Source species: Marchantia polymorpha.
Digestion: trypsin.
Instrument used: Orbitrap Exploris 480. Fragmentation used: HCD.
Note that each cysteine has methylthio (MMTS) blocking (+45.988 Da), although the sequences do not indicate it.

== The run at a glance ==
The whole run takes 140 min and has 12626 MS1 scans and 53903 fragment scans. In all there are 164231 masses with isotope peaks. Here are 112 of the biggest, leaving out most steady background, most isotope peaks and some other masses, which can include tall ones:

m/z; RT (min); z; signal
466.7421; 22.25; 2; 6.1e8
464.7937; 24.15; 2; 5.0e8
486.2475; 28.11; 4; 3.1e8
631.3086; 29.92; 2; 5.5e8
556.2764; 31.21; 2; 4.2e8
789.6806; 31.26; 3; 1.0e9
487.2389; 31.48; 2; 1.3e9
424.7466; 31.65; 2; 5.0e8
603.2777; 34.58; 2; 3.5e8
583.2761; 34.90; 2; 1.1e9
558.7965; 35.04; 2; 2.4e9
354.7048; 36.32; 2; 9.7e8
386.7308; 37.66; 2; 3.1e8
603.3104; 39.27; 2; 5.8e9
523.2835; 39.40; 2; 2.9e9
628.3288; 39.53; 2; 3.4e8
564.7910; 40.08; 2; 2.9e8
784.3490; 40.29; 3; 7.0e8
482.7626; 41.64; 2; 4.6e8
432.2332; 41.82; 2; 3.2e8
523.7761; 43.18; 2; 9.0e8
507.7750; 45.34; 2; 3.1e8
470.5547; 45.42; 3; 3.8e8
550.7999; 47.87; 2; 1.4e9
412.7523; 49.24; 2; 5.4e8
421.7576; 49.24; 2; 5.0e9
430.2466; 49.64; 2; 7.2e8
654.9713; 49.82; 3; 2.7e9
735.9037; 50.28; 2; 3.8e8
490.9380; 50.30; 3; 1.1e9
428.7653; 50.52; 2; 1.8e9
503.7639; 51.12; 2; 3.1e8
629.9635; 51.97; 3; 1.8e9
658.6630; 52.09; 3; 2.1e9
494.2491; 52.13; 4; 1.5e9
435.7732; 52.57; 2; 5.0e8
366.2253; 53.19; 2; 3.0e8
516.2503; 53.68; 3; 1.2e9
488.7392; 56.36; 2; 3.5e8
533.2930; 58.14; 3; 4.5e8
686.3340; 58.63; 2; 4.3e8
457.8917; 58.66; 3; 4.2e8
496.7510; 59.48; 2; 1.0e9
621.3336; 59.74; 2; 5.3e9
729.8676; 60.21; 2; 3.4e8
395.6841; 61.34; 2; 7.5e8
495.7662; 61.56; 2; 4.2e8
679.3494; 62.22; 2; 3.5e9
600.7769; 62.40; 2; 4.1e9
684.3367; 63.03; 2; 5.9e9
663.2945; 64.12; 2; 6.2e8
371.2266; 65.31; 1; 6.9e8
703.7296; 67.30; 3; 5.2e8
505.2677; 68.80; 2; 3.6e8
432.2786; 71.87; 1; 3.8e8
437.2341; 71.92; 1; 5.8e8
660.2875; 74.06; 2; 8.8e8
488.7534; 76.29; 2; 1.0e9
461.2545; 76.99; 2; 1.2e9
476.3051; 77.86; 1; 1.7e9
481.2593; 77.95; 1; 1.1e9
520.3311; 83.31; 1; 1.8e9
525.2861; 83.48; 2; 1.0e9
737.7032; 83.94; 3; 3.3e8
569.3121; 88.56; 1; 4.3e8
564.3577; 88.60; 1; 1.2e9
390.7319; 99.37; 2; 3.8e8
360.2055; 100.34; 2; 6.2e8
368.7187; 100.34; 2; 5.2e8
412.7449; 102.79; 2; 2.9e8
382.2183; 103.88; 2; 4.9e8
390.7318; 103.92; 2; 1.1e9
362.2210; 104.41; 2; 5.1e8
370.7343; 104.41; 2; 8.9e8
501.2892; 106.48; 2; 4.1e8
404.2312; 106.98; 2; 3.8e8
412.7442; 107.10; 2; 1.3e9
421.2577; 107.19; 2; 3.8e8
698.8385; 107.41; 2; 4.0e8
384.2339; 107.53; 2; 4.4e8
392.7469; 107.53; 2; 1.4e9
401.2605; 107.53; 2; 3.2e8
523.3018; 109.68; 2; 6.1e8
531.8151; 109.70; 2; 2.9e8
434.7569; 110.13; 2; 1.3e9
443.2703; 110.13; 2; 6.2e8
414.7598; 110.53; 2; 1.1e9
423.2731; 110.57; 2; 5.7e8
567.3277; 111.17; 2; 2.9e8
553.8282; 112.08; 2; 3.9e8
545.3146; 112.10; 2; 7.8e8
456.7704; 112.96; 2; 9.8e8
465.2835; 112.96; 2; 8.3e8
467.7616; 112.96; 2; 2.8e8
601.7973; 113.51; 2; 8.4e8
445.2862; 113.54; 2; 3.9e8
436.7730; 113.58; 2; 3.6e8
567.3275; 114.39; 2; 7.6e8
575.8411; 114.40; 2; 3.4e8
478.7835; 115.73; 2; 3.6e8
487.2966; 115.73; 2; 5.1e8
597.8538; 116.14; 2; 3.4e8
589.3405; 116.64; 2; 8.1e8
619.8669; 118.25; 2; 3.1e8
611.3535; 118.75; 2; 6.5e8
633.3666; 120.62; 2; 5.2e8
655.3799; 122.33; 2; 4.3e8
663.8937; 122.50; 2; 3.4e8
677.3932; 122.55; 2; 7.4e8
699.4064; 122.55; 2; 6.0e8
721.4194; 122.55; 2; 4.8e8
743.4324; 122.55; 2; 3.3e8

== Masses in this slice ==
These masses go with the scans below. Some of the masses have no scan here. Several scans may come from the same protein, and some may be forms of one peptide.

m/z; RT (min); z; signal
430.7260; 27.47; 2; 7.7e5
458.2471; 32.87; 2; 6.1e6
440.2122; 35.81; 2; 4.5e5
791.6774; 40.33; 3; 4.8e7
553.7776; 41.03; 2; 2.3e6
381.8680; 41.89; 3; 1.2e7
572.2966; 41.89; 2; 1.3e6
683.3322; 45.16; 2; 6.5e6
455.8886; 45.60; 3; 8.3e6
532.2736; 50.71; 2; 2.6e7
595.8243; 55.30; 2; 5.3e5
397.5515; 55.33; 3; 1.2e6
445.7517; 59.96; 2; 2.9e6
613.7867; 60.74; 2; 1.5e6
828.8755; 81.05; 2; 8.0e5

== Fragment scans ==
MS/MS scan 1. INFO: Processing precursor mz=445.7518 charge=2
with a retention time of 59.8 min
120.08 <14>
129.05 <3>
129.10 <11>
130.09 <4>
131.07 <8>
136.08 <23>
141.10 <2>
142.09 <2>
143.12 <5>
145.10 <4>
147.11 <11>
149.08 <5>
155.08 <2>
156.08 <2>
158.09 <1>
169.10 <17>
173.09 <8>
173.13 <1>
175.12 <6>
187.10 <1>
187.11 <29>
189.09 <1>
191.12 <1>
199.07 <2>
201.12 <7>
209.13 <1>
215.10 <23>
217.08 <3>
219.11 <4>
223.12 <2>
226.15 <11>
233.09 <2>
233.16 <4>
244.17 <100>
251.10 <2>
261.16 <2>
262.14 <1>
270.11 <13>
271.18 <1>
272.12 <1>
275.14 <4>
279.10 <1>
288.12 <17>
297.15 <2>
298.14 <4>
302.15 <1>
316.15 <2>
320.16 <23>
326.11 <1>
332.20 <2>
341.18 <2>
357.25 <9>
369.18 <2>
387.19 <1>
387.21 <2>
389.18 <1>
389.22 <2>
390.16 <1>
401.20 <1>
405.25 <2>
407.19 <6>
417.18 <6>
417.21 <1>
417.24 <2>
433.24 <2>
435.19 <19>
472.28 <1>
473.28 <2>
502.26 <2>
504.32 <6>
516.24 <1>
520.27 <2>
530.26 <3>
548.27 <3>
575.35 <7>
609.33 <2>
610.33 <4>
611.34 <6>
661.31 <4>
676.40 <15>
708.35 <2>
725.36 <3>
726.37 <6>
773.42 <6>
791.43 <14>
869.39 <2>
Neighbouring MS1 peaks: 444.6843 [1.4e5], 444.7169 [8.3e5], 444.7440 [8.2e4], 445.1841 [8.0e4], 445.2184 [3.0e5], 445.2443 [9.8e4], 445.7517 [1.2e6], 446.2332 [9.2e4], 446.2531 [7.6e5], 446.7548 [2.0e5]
Suggested sequence: VDTAFIPK
Confidence: high, 99%
Protein: Biotin carboxylase (AXG93_669s1170, A0A176W9Z8)
Annotation: 120.08 = imm(F); 129.10 = y1-H2O; 130.09 = y1-NH3; 145.10 = internal TA-CO; 147.11 = y1; 155.08 = internal TA-H2O; 173.09 = internal TA; 187.11 = a2; 189.09 = internal DT-CO; 191.12 = internal AF-CO; 199.07 = internal DT-H2O; 215.10 = b2; 217.08 = internal DT; 219.11 = internal AF; 226.15 = y2-H2O; 233.16 = internal FI-CO; 244.17 = y2; 261.16 = internal FI; 270.11 = internal DTA-H2O; 288.12 = internal DTA; 298.14 = b3-H2O; 302.15 = internal TAF-H2O; 316.15 = b3; 320.16 = internal TAF; 332.20 = internal AFI; 357.25 = y3; 369.18 = b4-H2O; 387.19 = b4; 387.21 = y7-H2O++; 433.24 = internal TAFI; 435.19 = internal DTAF; 504.32 = y4; 516.24 = b5-H2O; 575.35 = y5; 676.40 = y6; 773.42 = y7-H2O; 791.43 = y7

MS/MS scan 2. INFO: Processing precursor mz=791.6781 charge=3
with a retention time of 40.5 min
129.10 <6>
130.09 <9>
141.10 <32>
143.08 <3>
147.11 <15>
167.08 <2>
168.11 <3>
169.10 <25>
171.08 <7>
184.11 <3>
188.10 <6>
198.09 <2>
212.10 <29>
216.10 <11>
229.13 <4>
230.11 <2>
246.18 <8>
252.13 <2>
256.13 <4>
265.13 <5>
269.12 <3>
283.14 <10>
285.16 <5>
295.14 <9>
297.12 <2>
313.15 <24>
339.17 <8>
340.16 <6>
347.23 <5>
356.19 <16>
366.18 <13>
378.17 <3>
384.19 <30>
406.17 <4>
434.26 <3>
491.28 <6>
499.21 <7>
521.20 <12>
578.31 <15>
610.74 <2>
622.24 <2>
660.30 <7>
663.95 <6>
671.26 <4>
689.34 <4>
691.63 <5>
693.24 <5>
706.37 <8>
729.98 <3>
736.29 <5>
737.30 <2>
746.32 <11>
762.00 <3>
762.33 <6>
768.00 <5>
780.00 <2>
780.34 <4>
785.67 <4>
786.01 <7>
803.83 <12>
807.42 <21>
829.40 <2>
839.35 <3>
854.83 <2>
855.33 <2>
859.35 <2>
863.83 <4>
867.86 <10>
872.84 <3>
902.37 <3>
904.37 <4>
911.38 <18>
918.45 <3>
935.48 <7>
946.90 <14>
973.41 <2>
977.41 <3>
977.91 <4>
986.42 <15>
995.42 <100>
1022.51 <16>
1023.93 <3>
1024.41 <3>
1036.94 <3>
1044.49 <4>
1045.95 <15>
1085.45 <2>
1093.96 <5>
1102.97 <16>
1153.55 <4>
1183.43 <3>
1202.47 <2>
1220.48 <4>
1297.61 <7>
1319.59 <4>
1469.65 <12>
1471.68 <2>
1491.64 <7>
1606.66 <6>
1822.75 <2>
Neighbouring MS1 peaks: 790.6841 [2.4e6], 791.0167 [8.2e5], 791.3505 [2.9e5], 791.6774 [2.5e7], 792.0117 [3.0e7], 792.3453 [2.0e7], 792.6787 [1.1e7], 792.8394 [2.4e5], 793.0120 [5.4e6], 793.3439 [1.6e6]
Suggested sequence: none found

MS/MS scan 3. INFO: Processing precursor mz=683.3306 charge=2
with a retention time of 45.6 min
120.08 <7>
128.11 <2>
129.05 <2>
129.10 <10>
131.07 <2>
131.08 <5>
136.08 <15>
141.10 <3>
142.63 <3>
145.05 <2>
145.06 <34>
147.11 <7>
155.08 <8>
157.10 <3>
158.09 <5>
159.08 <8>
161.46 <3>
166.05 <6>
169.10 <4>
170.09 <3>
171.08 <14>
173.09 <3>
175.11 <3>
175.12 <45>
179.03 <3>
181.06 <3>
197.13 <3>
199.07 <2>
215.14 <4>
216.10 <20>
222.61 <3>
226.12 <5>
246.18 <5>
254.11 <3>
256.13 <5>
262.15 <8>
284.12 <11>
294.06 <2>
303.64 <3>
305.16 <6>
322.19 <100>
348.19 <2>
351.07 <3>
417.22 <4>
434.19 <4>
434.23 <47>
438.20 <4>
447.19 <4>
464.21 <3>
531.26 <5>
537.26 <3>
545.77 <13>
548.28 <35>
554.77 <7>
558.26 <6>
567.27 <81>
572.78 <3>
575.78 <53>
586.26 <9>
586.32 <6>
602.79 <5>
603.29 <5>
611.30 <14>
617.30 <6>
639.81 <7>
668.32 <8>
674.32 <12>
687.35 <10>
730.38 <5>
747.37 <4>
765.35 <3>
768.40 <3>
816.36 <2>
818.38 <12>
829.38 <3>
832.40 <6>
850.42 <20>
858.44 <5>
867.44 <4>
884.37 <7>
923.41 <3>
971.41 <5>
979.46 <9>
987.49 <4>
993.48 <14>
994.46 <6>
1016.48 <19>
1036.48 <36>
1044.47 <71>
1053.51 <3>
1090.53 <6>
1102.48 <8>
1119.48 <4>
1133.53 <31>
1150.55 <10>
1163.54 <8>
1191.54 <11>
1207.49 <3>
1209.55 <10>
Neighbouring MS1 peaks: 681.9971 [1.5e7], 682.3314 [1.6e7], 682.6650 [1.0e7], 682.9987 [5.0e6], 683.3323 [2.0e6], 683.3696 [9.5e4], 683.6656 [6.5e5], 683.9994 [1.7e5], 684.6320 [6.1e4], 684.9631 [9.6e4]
Suggested sequence: SGAPGEYRPEFR
Confidence: high, 99%
Protein: Plectin/eS10 N-terminal domain-containing protein (AXG93_773s1910, A0A176WA08)
Annotation: 120.08 = imm(F); 136.08 = imm(Y); 141.10 = internal AP-CO; 145.06 = b2; 155.08 = internal PG; 158.09 = y1-NH3; 169.10 = internal AP; 175.12 = y1; 216.10 = b3; 226.12 = internal GAP; 284.12 = internal PGE; 305.16 = y2-NH3; 322.19 = y2; 434.23 = y6++; 447.19 = internal PGEY; 531.26 = y4-NH3; 548.28 = y4; 567.27 = y9-NH3++; 575.78 = y9++; 602.79 = y10-NH3++; 603.29 = internal PGEYR; 611.30 = y10++; 639.81 = y11++; 674.32 = precursor-H2O++; 687.35 = y5-NH3; 818.38 = b8; 850.42 = y6-NH3; 867.44 = y6; 979.46 = y7-NH3; 1016.48 = a10; 1036.48 = y8-NH3; 1044.47 = b10; 1053.51 = y8; 1133.53 = y9-NH3; 1150.55 = y9; 1191.54 = b11

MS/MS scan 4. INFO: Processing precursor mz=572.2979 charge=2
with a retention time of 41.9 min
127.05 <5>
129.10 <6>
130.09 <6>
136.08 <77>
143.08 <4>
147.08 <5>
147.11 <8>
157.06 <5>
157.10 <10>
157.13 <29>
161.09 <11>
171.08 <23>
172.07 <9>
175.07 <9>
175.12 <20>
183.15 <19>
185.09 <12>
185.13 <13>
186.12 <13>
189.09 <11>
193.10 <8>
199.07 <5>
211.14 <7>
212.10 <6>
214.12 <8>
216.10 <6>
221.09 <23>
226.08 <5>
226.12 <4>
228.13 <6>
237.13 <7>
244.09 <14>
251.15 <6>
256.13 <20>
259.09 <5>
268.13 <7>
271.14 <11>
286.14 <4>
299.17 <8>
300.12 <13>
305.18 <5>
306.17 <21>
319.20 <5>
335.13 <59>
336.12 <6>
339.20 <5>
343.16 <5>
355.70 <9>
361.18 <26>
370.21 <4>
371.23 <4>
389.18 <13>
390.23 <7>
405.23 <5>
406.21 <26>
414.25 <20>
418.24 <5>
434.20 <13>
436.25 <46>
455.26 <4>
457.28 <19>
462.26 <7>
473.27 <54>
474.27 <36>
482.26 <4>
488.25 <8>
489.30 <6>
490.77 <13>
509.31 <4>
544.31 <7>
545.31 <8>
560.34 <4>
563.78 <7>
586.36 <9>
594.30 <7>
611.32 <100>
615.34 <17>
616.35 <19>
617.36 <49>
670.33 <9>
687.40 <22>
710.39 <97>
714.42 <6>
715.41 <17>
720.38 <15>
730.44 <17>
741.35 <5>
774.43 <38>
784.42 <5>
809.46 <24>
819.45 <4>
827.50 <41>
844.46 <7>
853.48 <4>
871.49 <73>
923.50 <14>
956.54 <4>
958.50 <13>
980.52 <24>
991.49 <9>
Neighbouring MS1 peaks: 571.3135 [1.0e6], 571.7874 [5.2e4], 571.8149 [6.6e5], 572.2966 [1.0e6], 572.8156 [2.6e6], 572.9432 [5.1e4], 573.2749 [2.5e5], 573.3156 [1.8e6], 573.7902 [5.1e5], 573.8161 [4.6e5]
Suggested sequence: YGNVVHLGER
Confidence: high, 99%
Protein: Biotin carboxylase (AXG93_669s1170, A0A176W9Z8)
Annotation: 136.08 = imm(Y); 175.12 = y1; 193.10 = a2; 221.09 = b2; 271.14 = internal GNV; 306.17 = y5++; 335.13 = b3; 355.70 = y6++; 361.18 = y3; 370.21 = internal GNVV; 405.23 = y7++; 406.21 = a4; 434.20 = b4; 462.26 = y8++; 474.27 = y4; 482.26 = y9-NH3++; 490.77 = y9++; 563.78 = precursor-NH3++; 594.30 = y5-NH3; 611.32 = y5; 670.33 = b6; 710.39 = y6; 809.46 = y7; 923.50 = y8; 980.52 = y9
Likely co-fragmented peptide: TSEPIGAVATAK [z=2] - 147.11 = y1; 189.09 = b2; 319.20 = y3; 390.23 = y4; 489.30 = y5; 560.34 = y6; 617.36 = y7; 730.44 = y8; 827.50 = y9; 956.54 = y10

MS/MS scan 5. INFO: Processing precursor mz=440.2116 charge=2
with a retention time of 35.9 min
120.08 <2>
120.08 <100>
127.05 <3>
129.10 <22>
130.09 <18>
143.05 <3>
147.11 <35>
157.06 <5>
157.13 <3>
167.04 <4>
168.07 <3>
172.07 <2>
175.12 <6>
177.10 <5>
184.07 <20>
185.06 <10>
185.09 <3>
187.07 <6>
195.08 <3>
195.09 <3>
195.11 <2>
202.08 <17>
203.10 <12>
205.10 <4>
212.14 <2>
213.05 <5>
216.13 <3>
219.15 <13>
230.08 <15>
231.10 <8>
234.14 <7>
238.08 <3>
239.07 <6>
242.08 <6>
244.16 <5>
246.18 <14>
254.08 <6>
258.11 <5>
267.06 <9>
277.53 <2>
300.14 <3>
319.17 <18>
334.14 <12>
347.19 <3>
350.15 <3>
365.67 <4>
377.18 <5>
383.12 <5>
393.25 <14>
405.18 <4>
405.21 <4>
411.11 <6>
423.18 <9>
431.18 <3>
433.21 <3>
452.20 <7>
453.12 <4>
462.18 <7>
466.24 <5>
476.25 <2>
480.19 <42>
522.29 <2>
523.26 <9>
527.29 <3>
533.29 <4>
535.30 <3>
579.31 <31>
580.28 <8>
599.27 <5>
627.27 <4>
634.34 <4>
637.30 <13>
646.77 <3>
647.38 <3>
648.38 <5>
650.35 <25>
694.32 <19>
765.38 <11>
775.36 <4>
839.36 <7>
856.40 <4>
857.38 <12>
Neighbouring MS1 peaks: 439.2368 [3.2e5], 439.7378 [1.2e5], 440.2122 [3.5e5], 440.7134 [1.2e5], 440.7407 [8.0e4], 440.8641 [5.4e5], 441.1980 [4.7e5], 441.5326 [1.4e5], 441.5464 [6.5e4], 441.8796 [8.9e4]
Suggested sequence: NDAGEFVK
Confidence: high, 99%
Protein: Biotin carboxylase (AXG93_669s1170, A0A176W9Z8)
Annotation: 120.08 = imm(F); 129.10 = y1-H2O; 130.09 = y1-NH3; 147.11 = y1; 202.08 = a2; 213.05 = b2-NH3; 230.08 = b2; 246.18 = y2; 258.11 = internal AGE; 334.14 = internal GEF; 393.25 = y3; 405.18 = internal AGEF; 433.21 = internal GEFV; 522.29 = y4; 579.31 = y5; 650.35 = y6; 765.38 = y7

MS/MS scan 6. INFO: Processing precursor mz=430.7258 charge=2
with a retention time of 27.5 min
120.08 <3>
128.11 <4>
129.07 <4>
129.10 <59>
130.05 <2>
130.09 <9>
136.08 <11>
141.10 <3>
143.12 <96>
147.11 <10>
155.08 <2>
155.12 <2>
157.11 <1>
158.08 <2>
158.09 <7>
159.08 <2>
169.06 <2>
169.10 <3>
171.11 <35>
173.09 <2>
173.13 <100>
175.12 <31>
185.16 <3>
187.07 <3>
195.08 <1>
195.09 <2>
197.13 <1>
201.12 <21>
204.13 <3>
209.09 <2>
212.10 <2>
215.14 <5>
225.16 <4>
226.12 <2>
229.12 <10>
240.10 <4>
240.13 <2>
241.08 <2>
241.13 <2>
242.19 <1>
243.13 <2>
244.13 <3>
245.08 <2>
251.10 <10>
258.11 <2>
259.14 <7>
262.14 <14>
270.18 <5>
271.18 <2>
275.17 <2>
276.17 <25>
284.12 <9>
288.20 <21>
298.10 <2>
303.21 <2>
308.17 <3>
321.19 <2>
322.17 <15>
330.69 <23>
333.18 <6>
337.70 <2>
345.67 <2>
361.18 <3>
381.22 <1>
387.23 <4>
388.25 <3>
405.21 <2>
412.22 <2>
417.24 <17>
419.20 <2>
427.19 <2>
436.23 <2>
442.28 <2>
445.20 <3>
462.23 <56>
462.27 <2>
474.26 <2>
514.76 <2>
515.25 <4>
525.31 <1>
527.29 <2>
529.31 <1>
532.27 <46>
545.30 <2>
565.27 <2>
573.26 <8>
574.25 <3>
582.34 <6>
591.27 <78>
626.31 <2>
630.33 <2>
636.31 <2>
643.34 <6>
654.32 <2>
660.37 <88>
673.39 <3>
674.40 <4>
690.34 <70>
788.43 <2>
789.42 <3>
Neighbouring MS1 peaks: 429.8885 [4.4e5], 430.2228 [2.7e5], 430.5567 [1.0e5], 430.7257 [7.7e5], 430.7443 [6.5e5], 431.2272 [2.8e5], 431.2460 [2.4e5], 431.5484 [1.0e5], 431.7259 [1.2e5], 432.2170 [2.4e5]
Suggested sequence: GIVEGETR
Confidence: high, 99%
Protein: Flotillin-like (AXG93_2189s1430, A0A176WQX3)
Annotation: 143.12 = a2; 157.11 = y1-H2O; 158.09 = y1-NH3; 159.08 = internal EG-CO; 169.06 = internal EG-H2O; 171.11 = b2; 175.12 = y1; 187.07 = internal EG; 201.12 = internal VE-CO; 229.12 = internal VE; 242.19 = a3; 259.14 = y2-NH3; 270.18 = b3; 276.17 = y2; 345.67 = y6++; 405.21 = y3; 445.20 = y4-NH3; 462.23 = y4; 573.26 = y5-H2O; 574.25 = y5-NH3; 591.27 = y5; 690.34 = y6

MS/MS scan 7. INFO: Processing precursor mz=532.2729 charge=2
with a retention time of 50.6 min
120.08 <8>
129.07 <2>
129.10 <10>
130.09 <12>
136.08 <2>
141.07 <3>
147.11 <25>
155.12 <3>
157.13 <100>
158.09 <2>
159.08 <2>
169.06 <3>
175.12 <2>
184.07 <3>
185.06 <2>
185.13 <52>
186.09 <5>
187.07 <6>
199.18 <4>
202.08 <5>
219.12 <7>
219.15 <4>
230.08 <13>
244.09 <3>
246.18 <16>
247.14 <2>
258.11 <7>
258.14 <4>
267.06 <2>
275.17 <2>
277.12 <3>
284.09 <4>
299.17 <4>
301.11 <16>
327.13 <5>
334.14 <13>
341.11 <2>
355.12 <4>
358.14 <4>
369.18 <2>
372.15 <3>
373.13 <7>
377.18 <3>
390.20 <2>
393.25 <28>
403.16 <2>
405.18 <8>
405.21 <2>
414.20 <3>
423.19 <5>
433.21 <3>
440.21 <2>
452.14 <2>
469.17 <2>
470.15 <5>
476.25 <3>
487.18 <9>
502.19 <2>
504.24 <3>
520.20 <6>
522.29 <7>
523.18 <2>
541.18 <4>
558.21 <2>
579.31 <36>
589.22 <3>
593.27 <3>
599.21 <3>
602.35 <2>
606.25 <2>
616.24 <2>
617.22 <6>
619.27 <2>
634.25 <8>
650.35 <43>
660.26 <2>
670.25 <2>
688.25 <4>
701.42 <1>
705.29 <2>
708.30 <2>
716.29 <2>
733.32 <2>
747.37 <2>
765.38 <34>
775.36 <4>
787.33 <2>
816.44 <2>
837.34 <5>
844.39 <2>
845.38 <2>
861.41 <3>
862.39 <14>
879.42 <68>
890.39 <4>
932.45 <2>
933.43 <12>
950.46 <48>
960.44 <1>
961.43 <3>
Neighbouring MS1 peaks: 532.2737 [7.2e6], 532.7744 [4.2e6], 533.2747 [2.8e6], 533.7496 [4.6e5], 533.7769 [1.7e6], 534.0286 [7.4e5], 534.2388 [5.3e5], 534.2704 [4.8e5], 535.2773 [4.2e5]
Relative to scan 5, this peptide measures about 184.12 Da heavier. Shared peaks include scan 5's y1, y2, y3, y4, y5, y6 and y7. Shifted by that mass: that scan's b2 to 414.20 (b4 here).
Suggested sequence: LANDAGEFVK
Confidence: high, 99%
Protein: Biotin carboxylase (AXG93_669s1170, A0A176W9Z8)
Annotation: 120.08 = imm(F); 129.07 = internal AG; 129.10 = y1-H2O; 130.09 = y1-NH3; 147.11 = y1; 157.13 = a2; 158.09 = internal AN-CO; 159.08 = internal DA-CO; 185.13 = b2; 186.09 = internal AN; 187.07 = internal DA; 202.08 = internal ND-CO; 219.15 = internal FV-CO; 230.08 = internal ND; 244.09 = internal DAG; 246.18 = y2; 247.14 = internal FV; 258.11 = internal AGE; 277.12 = internal EF; 299.17 = b3; 301.11 = internal AND; 334.14 = internal GEF; 358.14 = internal NDAG; 372.15 = internal ANDA; 373.13 = internal DAGE; 393.25 = y3; 405.18 = internal AGEF; 414.20 = b4; 433.21 = internal GEFV; 440.21 = y8++; 522.29 = y4; 579.31 = y5; 650.35 = y6; 747.37 = y7-H2O; 765.38 = y7; 861.41 = y8-H2O; 862.39 = y8-NH3; 879.42 = y8; 932.45 = y9-H2O; 933.43 = y9-NH3; 950.46 = y9

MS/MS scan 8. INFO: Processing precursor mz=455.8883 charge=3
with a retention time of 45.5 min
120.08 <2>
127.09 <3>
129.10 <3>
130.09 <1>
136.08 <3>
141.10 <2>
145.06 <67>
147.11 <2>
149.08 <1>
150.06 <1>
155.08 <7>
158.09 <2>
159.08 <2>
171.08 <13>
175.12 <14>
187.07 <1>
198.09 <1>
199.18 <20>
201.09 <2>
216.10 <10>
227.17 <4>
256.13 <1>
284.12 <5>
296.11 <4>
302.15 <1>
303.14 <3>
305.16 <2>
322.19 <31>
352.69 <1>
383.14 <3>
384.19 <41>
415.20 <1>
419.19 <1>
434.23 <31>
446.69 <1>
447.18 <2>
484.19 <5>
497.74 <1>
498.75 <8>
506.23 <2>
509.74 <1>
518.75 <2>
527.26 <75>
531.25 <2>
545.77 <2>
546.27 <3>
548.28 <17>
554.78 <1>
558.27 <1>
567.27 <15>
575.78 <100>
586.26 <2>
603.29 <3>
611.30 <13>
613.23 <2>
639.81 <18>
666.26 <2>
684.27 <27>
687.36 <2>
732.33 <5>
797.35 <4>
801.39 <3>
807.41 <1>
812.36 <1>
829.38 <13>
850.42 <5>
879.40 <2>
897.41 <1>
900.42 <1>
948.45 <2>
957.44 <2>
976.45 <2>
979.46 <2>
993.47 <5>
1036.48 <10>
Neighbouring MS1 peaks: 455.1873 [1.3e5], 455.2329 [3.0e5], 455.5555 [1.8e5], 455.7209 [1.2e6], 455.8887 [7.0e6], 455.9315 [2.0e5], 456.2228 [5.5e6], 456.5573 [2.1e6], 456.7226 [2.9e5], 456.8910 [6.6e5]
Same neutral mass as scan 3, at another charge and at about the same time. The peaks in common include that scan's b3, y1, y2, y4, y6++, y9++, y10++ and y11++.
Suggested sequence: SGAPGEYRPEFR
Confidence: high, 99%
Protein: Plectin/eS10 N-terminal domain-containing protein (AXG93_773s1910, A0A176WA08)
Annotation: 120.08 = imm(F); 127.09 = internal PG-CO; 136.08 = imm(Y); 145.06 = b2; 155.08 = internal PG; 158.09 = y1-NH3; 159.08 = internal GE-CO; 175.12 = y1; 187.07 = internal GE; 198.09 = b3-H2O; 216.10 = b3; 284.12 = internal PGE; 305.16 = y2-NH3; 322.19 = y2; 352.69 = y5++; 384.19 = y9+++; 434.23 = y6++; 447.18 = internal PGEY; 498.75 = y7++; 506.23 = internal GEYR; 518.75 = y8-NH3++; 527.26 = y8++; 531.25 = y4-NH3; 546.27 = internal EYRP; 548.28 = y4; 567.27 = y9-NH3++; 575.78 = y9++; 603.29 = internal PGEYR; 611.30 = y10++; 639.81 = y11++; 687.36 = y5-NH3; 850.42 = y6-NH3; 979.46 = y7-NH3; 1036.48 = y8-NH3
Likely co-fragmented peptide: LIAETSCK [z=2] - 147.11 = y1; 227.17 = b2; 296.11 = y2; 383.14 = y3; 484.19 = y4; 613.23 = y5; 684.27 = y6; 797.35 = y7

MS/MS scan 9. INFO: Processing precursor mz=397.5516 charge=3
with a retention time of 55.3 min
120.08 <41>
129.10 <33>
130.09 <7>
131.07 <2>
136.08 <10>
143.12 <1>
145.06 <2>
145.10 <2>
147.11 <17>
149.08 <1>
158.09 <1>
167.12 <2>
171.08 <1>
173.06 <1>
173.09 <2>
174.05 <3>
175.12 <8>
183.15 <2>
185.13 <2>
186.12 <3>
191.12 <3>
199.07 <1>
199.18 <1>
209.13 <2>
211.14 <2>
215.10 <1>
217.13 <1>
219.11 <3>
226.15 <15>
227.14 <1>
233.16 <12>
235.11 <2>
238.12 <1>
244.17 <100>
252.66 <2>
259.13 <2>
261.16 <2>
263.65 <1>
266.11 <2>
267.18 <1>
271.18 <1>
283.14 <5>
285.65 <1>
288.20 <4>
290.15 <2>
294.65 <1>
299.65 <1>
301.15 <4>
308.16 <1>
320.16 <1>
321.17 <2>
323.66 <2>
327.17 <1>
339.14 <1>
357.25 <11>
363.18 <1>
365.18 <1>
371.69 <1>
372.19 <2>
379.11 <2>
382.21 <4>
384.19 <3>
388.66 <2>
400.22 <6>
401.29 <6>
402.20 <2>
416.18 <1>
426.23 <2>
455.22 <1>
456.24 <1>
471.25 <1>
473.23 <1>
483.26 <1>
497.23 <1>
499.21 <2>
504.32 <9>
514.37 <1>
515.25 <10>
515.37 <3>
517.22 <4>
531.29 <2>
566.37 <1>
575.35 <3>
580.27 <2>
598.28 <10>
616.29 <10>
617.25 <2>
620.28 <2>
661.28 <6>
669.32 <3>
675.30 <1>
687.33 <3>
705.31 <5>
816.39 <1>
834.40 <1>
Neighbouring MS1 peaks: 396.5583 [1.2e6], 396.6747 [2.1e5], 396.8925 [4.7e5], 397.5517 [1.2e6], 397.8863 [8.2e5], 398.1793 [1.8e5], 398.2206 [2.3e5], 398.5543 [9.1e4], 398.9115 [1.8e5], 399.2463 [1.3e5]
Compared with scan 1, this peptide measures about 300.14 Da heavier. Recurring here: scan 1's y1, y2, y3, y4 and y5. Shifted by that mass: scan 1's b2 to 515.25 (b5 here), b3 to 616.29 (b6 here), b4 to 687.33 (b7 here).
Suggested sequence: DGKVDTAFIPK
Confidence: high, 99%
Protein: Biotin carboxylase (AXG93_669s1170, A0A176W9Z8)
Annotation: 120.08 = imm(F); 129.10 = y1-H2O; 130.09 = y1-NH3; 145.06 = a2; 145.10 = internal TA-CO; 147.11 = y1; 173.06 = b2; 173.09 = internal TA; 183.15 = internal IP-CO; 186.12 = internal GK; 191.12 = internal AF-CO; 211.14 = internal IP; 215.10 = internal VD; 219.11 = internal AF; 226.15 = y2-H2O; 227.14 = y2-NH3; 233.16 = internal FI-CO; 244.17 = y2; 252.66 = y4++; 261.16 = internal FI; 283.14 = b3-H2O; 299.65 = b6-H2O++; 301.15 = b3; 320.16 = internal TAF; 357.25 = y3; 382.21 = b4-H2O; 400.22 = b4; 497.23 = b5-H2O; 504.32 = y4; 515.25 = b5; 575.35 = y5; 598.28 = b6-H2O; 616.29 = b6; 669.32 = b7-H2O; 687.33 = b7; 816.39 = b8-H2O; 834.40 = b8

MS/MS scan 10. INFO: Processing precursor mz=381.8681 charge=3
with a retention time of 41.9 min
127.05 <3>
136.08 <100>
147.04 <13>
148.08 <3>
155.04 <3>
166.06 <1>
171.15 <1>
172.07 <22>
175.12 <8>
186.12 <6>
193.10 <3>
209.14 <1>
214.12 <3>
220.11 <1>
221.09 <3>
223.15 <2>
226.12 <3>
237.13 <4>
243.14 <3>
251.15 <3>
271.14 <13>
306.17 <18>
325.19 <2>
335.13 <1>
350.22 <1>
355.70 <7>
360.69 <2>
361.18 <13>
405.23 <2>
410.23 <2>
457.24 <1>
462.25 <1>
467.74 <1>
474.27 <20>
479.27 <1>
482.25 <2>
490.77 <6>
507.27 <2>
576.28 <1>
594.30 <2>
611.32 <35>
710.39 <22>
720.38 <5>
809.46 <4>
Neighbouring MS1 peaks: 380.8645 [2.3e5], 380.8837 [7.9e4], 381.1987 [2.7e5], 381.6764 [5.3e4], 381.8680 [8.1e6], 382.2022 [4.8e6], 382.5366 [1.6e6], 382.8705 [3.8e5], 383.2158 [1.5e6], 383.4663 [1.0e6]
Same neutral mass as scan 4, at another charge and at about the same time. The peaks in common include scan 4's y5, y5++, y6, y6++, y7, y7++, y8++ and y9++.
Suggested sequence: YGNVVHLGER
Confidence: high, 99%
Protein: Biotin carboxylase (AXG93_669s1170, A0A176W9Z8)
Annotation: 136.08 = imm(Y); 172.07 = internal GN; 175.12 = y1; 186.12 = internal NV-CO; 193.10 = a2; 209.14 = internal VH-CO; 214.12 = internal NV; 221.09 = b2; 223.15 = internal HL-CO; 237.13 = internal VH; 251.15 = internal HL; 271.14 = internal GNV; 306.17 = y5++; 335.13 = b3; 350.22 = internal VHL; 355.70 = y6++; 361.18 = y3; 405.23 = y7++; 457.24 = y4-NH3; 462.25 = y8++; 474.27 = y4; 482.25 = y9-NH3++; 490.77 = y9++; 594.30 = y5-NH3; 611.32 = y5; 710.39 = y6; 809.46 = y7

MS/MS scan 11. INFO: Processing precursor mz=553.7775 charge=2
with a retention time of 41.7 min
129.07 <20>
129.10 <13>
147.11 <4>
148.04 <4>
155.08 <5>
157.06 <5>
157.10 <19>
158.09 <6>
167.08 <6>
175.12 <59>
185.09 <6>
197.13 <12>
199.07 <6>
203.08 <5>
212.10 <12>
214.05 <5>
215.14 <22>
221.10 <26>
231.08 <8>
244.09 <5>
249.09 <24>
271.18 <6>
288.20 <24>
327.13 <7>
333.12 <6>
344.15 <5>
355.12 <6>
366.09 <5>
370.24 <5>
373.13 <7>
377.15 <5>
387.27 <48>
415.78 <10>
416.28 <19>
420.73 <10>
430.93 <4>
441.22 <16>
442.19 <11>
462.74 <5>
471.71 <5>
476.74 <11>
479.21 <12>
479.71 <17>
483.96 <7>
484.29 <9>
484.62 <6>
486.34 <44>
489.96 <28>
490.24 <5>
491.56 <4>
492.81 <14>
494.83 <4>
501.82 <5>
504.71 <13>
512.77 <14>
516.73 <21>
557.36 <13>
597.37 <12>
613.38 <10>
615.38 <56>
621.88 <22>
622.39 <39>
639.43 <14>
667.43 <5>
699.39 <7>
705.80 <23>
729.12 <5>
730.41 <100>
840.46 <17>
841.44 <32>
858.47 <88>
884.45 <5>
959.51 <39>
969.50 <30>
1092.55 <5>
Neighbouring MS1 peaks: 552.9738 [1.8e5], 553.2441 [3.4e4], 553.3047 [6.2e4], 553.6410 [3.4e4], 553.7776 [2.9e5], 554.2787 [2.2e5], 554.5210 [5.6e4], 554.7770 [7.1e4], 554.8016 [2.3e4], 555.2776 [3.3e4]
Suggested sequence: M(+15.99)TQDEVVIR
Confidence: high, 99%
Protein: Biotin carboxylase (AXG93_669s1170, A0A176W9Z8)
Annotation: 158.09 = y1-NH3; 175.12 = y1; 185.09 = b2-CH4SO; 221.10 = a2; 231.08 = b2-H2O; 244.09 = internal QD; 249.09 = b2; 271.18 = y2-NH3; 288.20 = y2; 344.15 = internal DEV; 355.12 = internal QDE-H2O; 370.24 = y3-NH3; 373.13 = internal QDE; 377.15 = b3; 387.27 = y3; 420.73 = y7-H2O++; 486.34 = y4; 597.37 = y5-H2O; 615.38 = y5; 730.41 = y6; 840.46 = y7-H2O; 841.44 = y7-NH3; 858.47 = y7; 959.51 = y8

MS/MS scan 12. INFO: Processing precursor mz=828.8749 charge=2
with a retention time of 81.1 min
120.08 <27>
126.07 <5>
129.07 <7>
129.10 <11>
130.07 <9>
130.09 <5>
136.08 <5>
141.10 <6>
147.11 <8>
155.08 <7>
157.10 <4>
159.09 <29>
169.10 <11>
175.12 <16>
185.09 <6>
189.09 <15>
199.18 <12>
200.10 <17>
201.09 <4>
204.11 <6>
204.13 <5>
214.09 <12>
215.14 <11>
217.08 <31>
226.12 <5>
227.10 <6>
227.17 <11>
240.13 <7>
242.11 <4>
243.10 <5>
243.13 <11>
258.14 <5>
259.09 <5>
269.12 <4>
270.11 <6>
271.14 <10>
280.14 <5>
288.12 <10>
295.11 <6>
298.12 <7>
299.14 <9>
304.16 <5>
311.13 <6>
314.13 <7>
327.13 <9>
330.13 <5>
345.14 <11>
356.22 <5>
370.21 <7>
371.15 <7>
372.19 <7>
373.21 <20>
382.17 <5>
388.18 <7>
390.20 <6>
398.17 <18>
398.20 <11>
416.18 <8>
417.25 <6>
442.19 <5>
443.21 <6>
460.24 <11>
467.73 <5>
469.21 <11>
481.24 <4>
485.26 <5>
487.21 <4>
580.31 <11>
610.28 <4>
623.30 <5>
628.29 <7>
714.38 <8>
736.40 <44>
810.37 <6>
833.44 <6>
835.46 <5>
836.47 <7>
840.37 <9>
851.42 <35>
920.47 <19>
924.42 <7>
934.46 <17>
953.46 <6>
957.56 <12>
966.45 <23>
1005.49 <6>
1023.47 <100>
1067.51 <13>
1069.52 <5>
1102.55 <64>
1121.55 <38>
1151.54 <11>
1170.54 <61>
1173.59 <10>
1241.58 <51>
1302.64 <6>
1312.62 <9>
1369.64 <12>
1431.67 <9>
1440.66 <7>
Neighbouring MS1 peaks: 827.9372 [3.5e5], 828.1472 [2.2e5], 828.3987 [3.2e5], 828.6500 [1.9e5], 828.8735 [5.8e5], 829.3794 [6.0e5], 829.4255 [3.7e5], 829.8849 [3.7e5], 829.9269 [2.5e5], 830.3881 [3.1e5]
Suggested sequence: SEAGAAFGN(+0.98)DGVYLER
Confidence: high, 99%
Protein: Biotin carboxylase (AXG93_669s1170, A0A176W9Z8)
Annotation: 120.08 = imm(F); 129.07 = internal AG; 129.10 = internal GV-CO; 136.08 = imm(Y); 157.10 = internal GV; 175.12 = y1; 189.09 = a2; 200.10 = internal AGA; 201.09 = internal EA; 215.14 = internal LE-CO; 217.08 = b2; 243.13 = internal LE; 270.11 = b3-H2O; 271.14 = internal AGAA; 288.12 = b3; 304.16 = y2; 327.13 = b4-H2O; 345.14 = b4; 388.18 = a5; 398.17 = b5-H2O; 416.18 = b5; 417.25 = y3; 469.21 = b6-H2O; 487.21 = b6; 580.31 = y4; 736.40 = y6; 851.42 = y7; 966.45 = y8; 1023.47 = y9; 1170.54 = y10; 1241.58 = y11; 1312.62 = y12; 1369.64 = y13; 1440.66 = y14

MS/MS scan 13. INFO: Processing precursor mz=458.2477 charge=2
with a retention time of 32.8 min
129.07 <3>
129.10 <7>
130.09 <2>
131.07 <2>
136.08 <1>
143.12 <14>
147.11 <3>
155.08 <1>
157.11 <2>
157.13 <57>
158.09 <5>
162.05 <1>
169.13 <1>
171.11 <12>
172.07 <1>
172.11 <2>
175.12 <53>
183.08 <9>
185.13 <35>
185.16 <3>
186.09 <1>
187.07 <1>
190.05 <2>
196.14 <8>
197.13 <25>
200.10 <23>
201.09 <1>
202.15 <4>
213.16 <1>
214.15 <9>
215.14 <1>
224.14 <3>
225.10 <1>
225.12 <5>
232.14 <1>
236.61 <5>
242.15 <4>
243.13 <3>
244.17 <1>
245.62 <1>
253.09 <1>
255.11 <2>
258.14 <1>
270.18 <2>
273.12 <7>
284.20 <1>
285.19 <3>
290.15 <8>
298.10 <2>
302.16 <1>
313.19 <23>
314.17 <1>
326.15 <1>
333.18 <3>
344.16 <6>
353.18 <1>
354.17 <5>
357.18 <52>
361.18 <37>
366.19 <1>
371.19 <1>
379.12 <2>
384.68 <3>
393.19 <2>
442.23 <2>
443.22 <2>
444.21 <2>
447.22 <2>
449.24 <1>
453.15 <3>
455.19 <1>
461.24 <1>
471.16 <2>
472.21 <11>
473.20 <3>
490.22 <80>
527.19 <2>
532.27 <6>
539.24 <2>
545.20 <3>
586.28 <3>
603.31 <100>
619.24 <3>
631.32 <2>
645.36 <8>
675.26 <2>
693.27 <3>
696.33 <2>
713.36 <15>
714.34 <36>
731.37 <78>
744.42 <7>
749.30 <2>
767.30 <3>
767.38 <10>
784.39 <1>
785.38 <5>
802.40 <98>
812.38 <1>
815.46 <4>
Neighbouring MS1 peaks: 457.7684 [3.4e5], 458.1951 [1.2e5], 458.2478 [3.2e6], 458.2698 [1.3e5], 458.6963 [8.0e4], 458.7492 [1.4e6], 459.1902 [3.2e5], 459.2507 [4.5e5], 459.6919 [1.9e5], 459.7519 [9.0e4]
Suggested sequence: IAQIEADR
Confidence: high, 99%
Protein: Flotillin-like (AXG93_2189s1430, A0A176WQX3)
Annotation: 157.11 = y1-H2O; 157.13 = a2; 158.09 = y1-NH3; 172.11 = internal AQ-CO; 175.12 = y1; 183.08 = internal EA-H2O; 185.13 = b2; 187.07 = internal AD; 200.10 = internal AQ; 201.09 = internal EA; 214.15 = internal QI-CO; 215.14 = internal IE-CO; 225.12 = internal IE-H2O; 236.61 = y4-H2O++; 242.15 = internal QI; 243.13 = internal IE; 245.62 = y4++; 273.12 = y2-NH3; 285.19 = a3; 290.15 = y2; 302.16 = y5++; 313.19 = b3; 314.17 = internal IEA; 344.16 = y3-NH3; 353.18 = internal QIE-H2O; 357.18 = y6-H2O++; 361.18 = y3; 366.19 = y6++; 371.19 = internal QIE; 393.19 = y7-NH3++; 442.23 = internal AQIE; 449.24 = precursor-H2O++; 472.21 = y4-H2O; 473.20 = y4-NH3; 490.22 = y4; 586.28 = y5-NH3; 603.31 = y5; 713.36 = y6-H2O; 714.34 = y6-NH3; 731.37 = y6; 784.39 = y7-H2O; 785.38 = y7-NH3; 802.40 = y7
Likely co-fragmented peptide: VAVLAQGEK [z=2] - 147.11 = y1; 171.11 = b2; 270.18 = b3; 333.18 = y3; 461.24 = y4; 532.27 = y5; 645.36 = y6; 744.42 = y7; 815.46 = y8

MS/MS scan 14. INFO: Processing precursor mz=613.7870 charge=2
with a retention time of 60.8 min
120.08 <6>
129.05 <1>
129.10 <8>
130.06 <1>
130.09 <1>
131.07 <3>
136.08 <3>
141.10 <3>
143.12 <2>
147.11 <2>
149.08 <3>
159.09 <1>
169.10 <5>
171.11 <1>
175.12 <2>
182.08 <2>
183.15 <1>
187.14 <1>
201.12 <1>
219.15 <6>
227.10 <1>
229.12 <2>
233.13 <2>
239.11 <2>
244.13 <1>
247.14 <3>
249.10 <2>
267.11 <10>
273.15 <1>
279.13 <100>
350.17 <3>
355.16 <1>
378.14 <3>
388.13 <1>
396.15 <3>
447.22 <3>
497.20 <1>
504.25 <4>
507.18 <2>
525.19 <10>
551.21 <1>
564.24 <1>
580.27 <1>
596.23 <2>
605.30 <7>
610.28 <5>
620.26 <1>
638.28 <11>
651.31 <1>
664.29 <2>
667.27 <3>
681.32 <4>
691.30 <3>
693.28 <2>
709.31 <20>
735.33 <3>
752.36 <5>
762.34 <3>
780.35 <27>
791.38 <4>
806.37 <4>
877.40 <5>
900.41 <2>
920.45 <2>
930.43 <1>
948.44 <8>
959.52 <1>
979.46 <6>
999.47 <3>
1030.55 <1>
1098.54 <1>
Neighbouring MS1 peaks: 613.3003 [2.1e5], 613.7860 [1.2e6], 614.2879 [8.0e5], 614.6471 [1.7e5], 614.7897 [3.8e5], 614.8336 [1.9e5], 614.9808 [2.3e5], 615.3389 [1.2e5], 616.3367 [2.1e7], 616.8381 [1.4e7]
Suggested sequence: HEEELAAPAPY
Confidence: high, 99%
Protein: Biotin carboxylase (AXG93_669s1170, A0A176W9Z8)
Annotation: 136.08 = imm(Y); 141.10 = internal AP-CO; 169.10 = internal AP; 182.08 = y1; 239.11 = a2; 249.10 = b2-H2O; 267.11 = b2; 279.13 = y2; 350.17 = y3; 355.16 = b6++; 378.14 = b3-H2O; 388.13 = internal EEE; 396.15 = b3; 447.22 = y4; 497.20 = a4; 507.18 = b4-H2O; 525.19 = b4; 610.28 = a5; 620.26 = b5-H2O; 638.28 = b5; 681.32 = a6; 691.30 = b6-H2O; 709.31 = b6; 752.36 = a7; 762.34 = b7-H2O; 780.35 = b7; 877.40 = b8; 920.45 = a9; 930.43 = b9-H2O; 948.44 = b9

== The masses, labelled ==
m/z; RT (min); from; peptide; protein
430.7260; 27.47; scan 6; GIVEGETR; Flotillin-like (A0A176WQX3)
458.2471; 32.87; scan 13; IAQIEADR; Flotillin-like (A0A176WQX3)
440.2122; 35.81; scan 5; NDAGEFVK; Biotin carboxylase (A0A176W9Z8)
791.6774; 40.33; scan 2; no label; -
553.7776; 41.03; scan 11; M(+15.99)TQDEVVIR; Biotin carboxylase (A0A176W9Z8)
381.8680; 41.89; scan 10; YGNVVHLGER; Biotin carboxylase (A0A176W9Z8)
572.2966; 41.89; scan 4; YGNVVHLGER; Biotin carboxylase (A0A176W9Z8)
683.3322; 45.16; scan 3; SGAPGEYRPEFR; Plectin/eS10 N-terminal domain-containing protein (A0A176WA08)
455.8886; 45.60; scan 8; SGAPGEYRPEFR; Plectin/eS10 N-terminal domain-containing protein (A0A176WA08)
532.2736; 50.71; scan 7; LANDAGEFVK; Biotin carboxylase (A0A176W9Z8)
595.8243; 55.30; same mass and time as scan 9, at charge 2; DGKVDTAFIPK; Biotin carboxylase (A0A176W9Z8)
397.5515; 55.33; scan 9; DGKVDTAFIPK; Biotin carboxylase (A0A176W9Z8)
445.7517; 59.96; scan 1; VDTAFIPK; Biotin carboxylase (A0A176W9Z8)
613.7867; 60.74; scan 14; HEEELAAPAPY; Biotin carboxylase (A0A176W9Z8)
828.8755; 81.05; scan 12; SEAGAAFGN(+0.98)DGVYLER; Biotin carboxylase (A0A176W9Z8)

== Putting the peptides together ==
- Scans 1, 4, 5, 7, 9, 10, 11, 12 and 14: 8 peptides of Biotin carboxylase (AXG93_669s1170, A0A176W9Z8). These scans cover residues 267-276, 283-298, 315-324, 421-429 and 531-552 of its 567 residues.
- Scans 6 and 13: 2 peptides of Flotillin-like (AXG93_2189s1430, A0A176WQX3). These scans cover residues 100-107 and 346-353 of its 572 residues.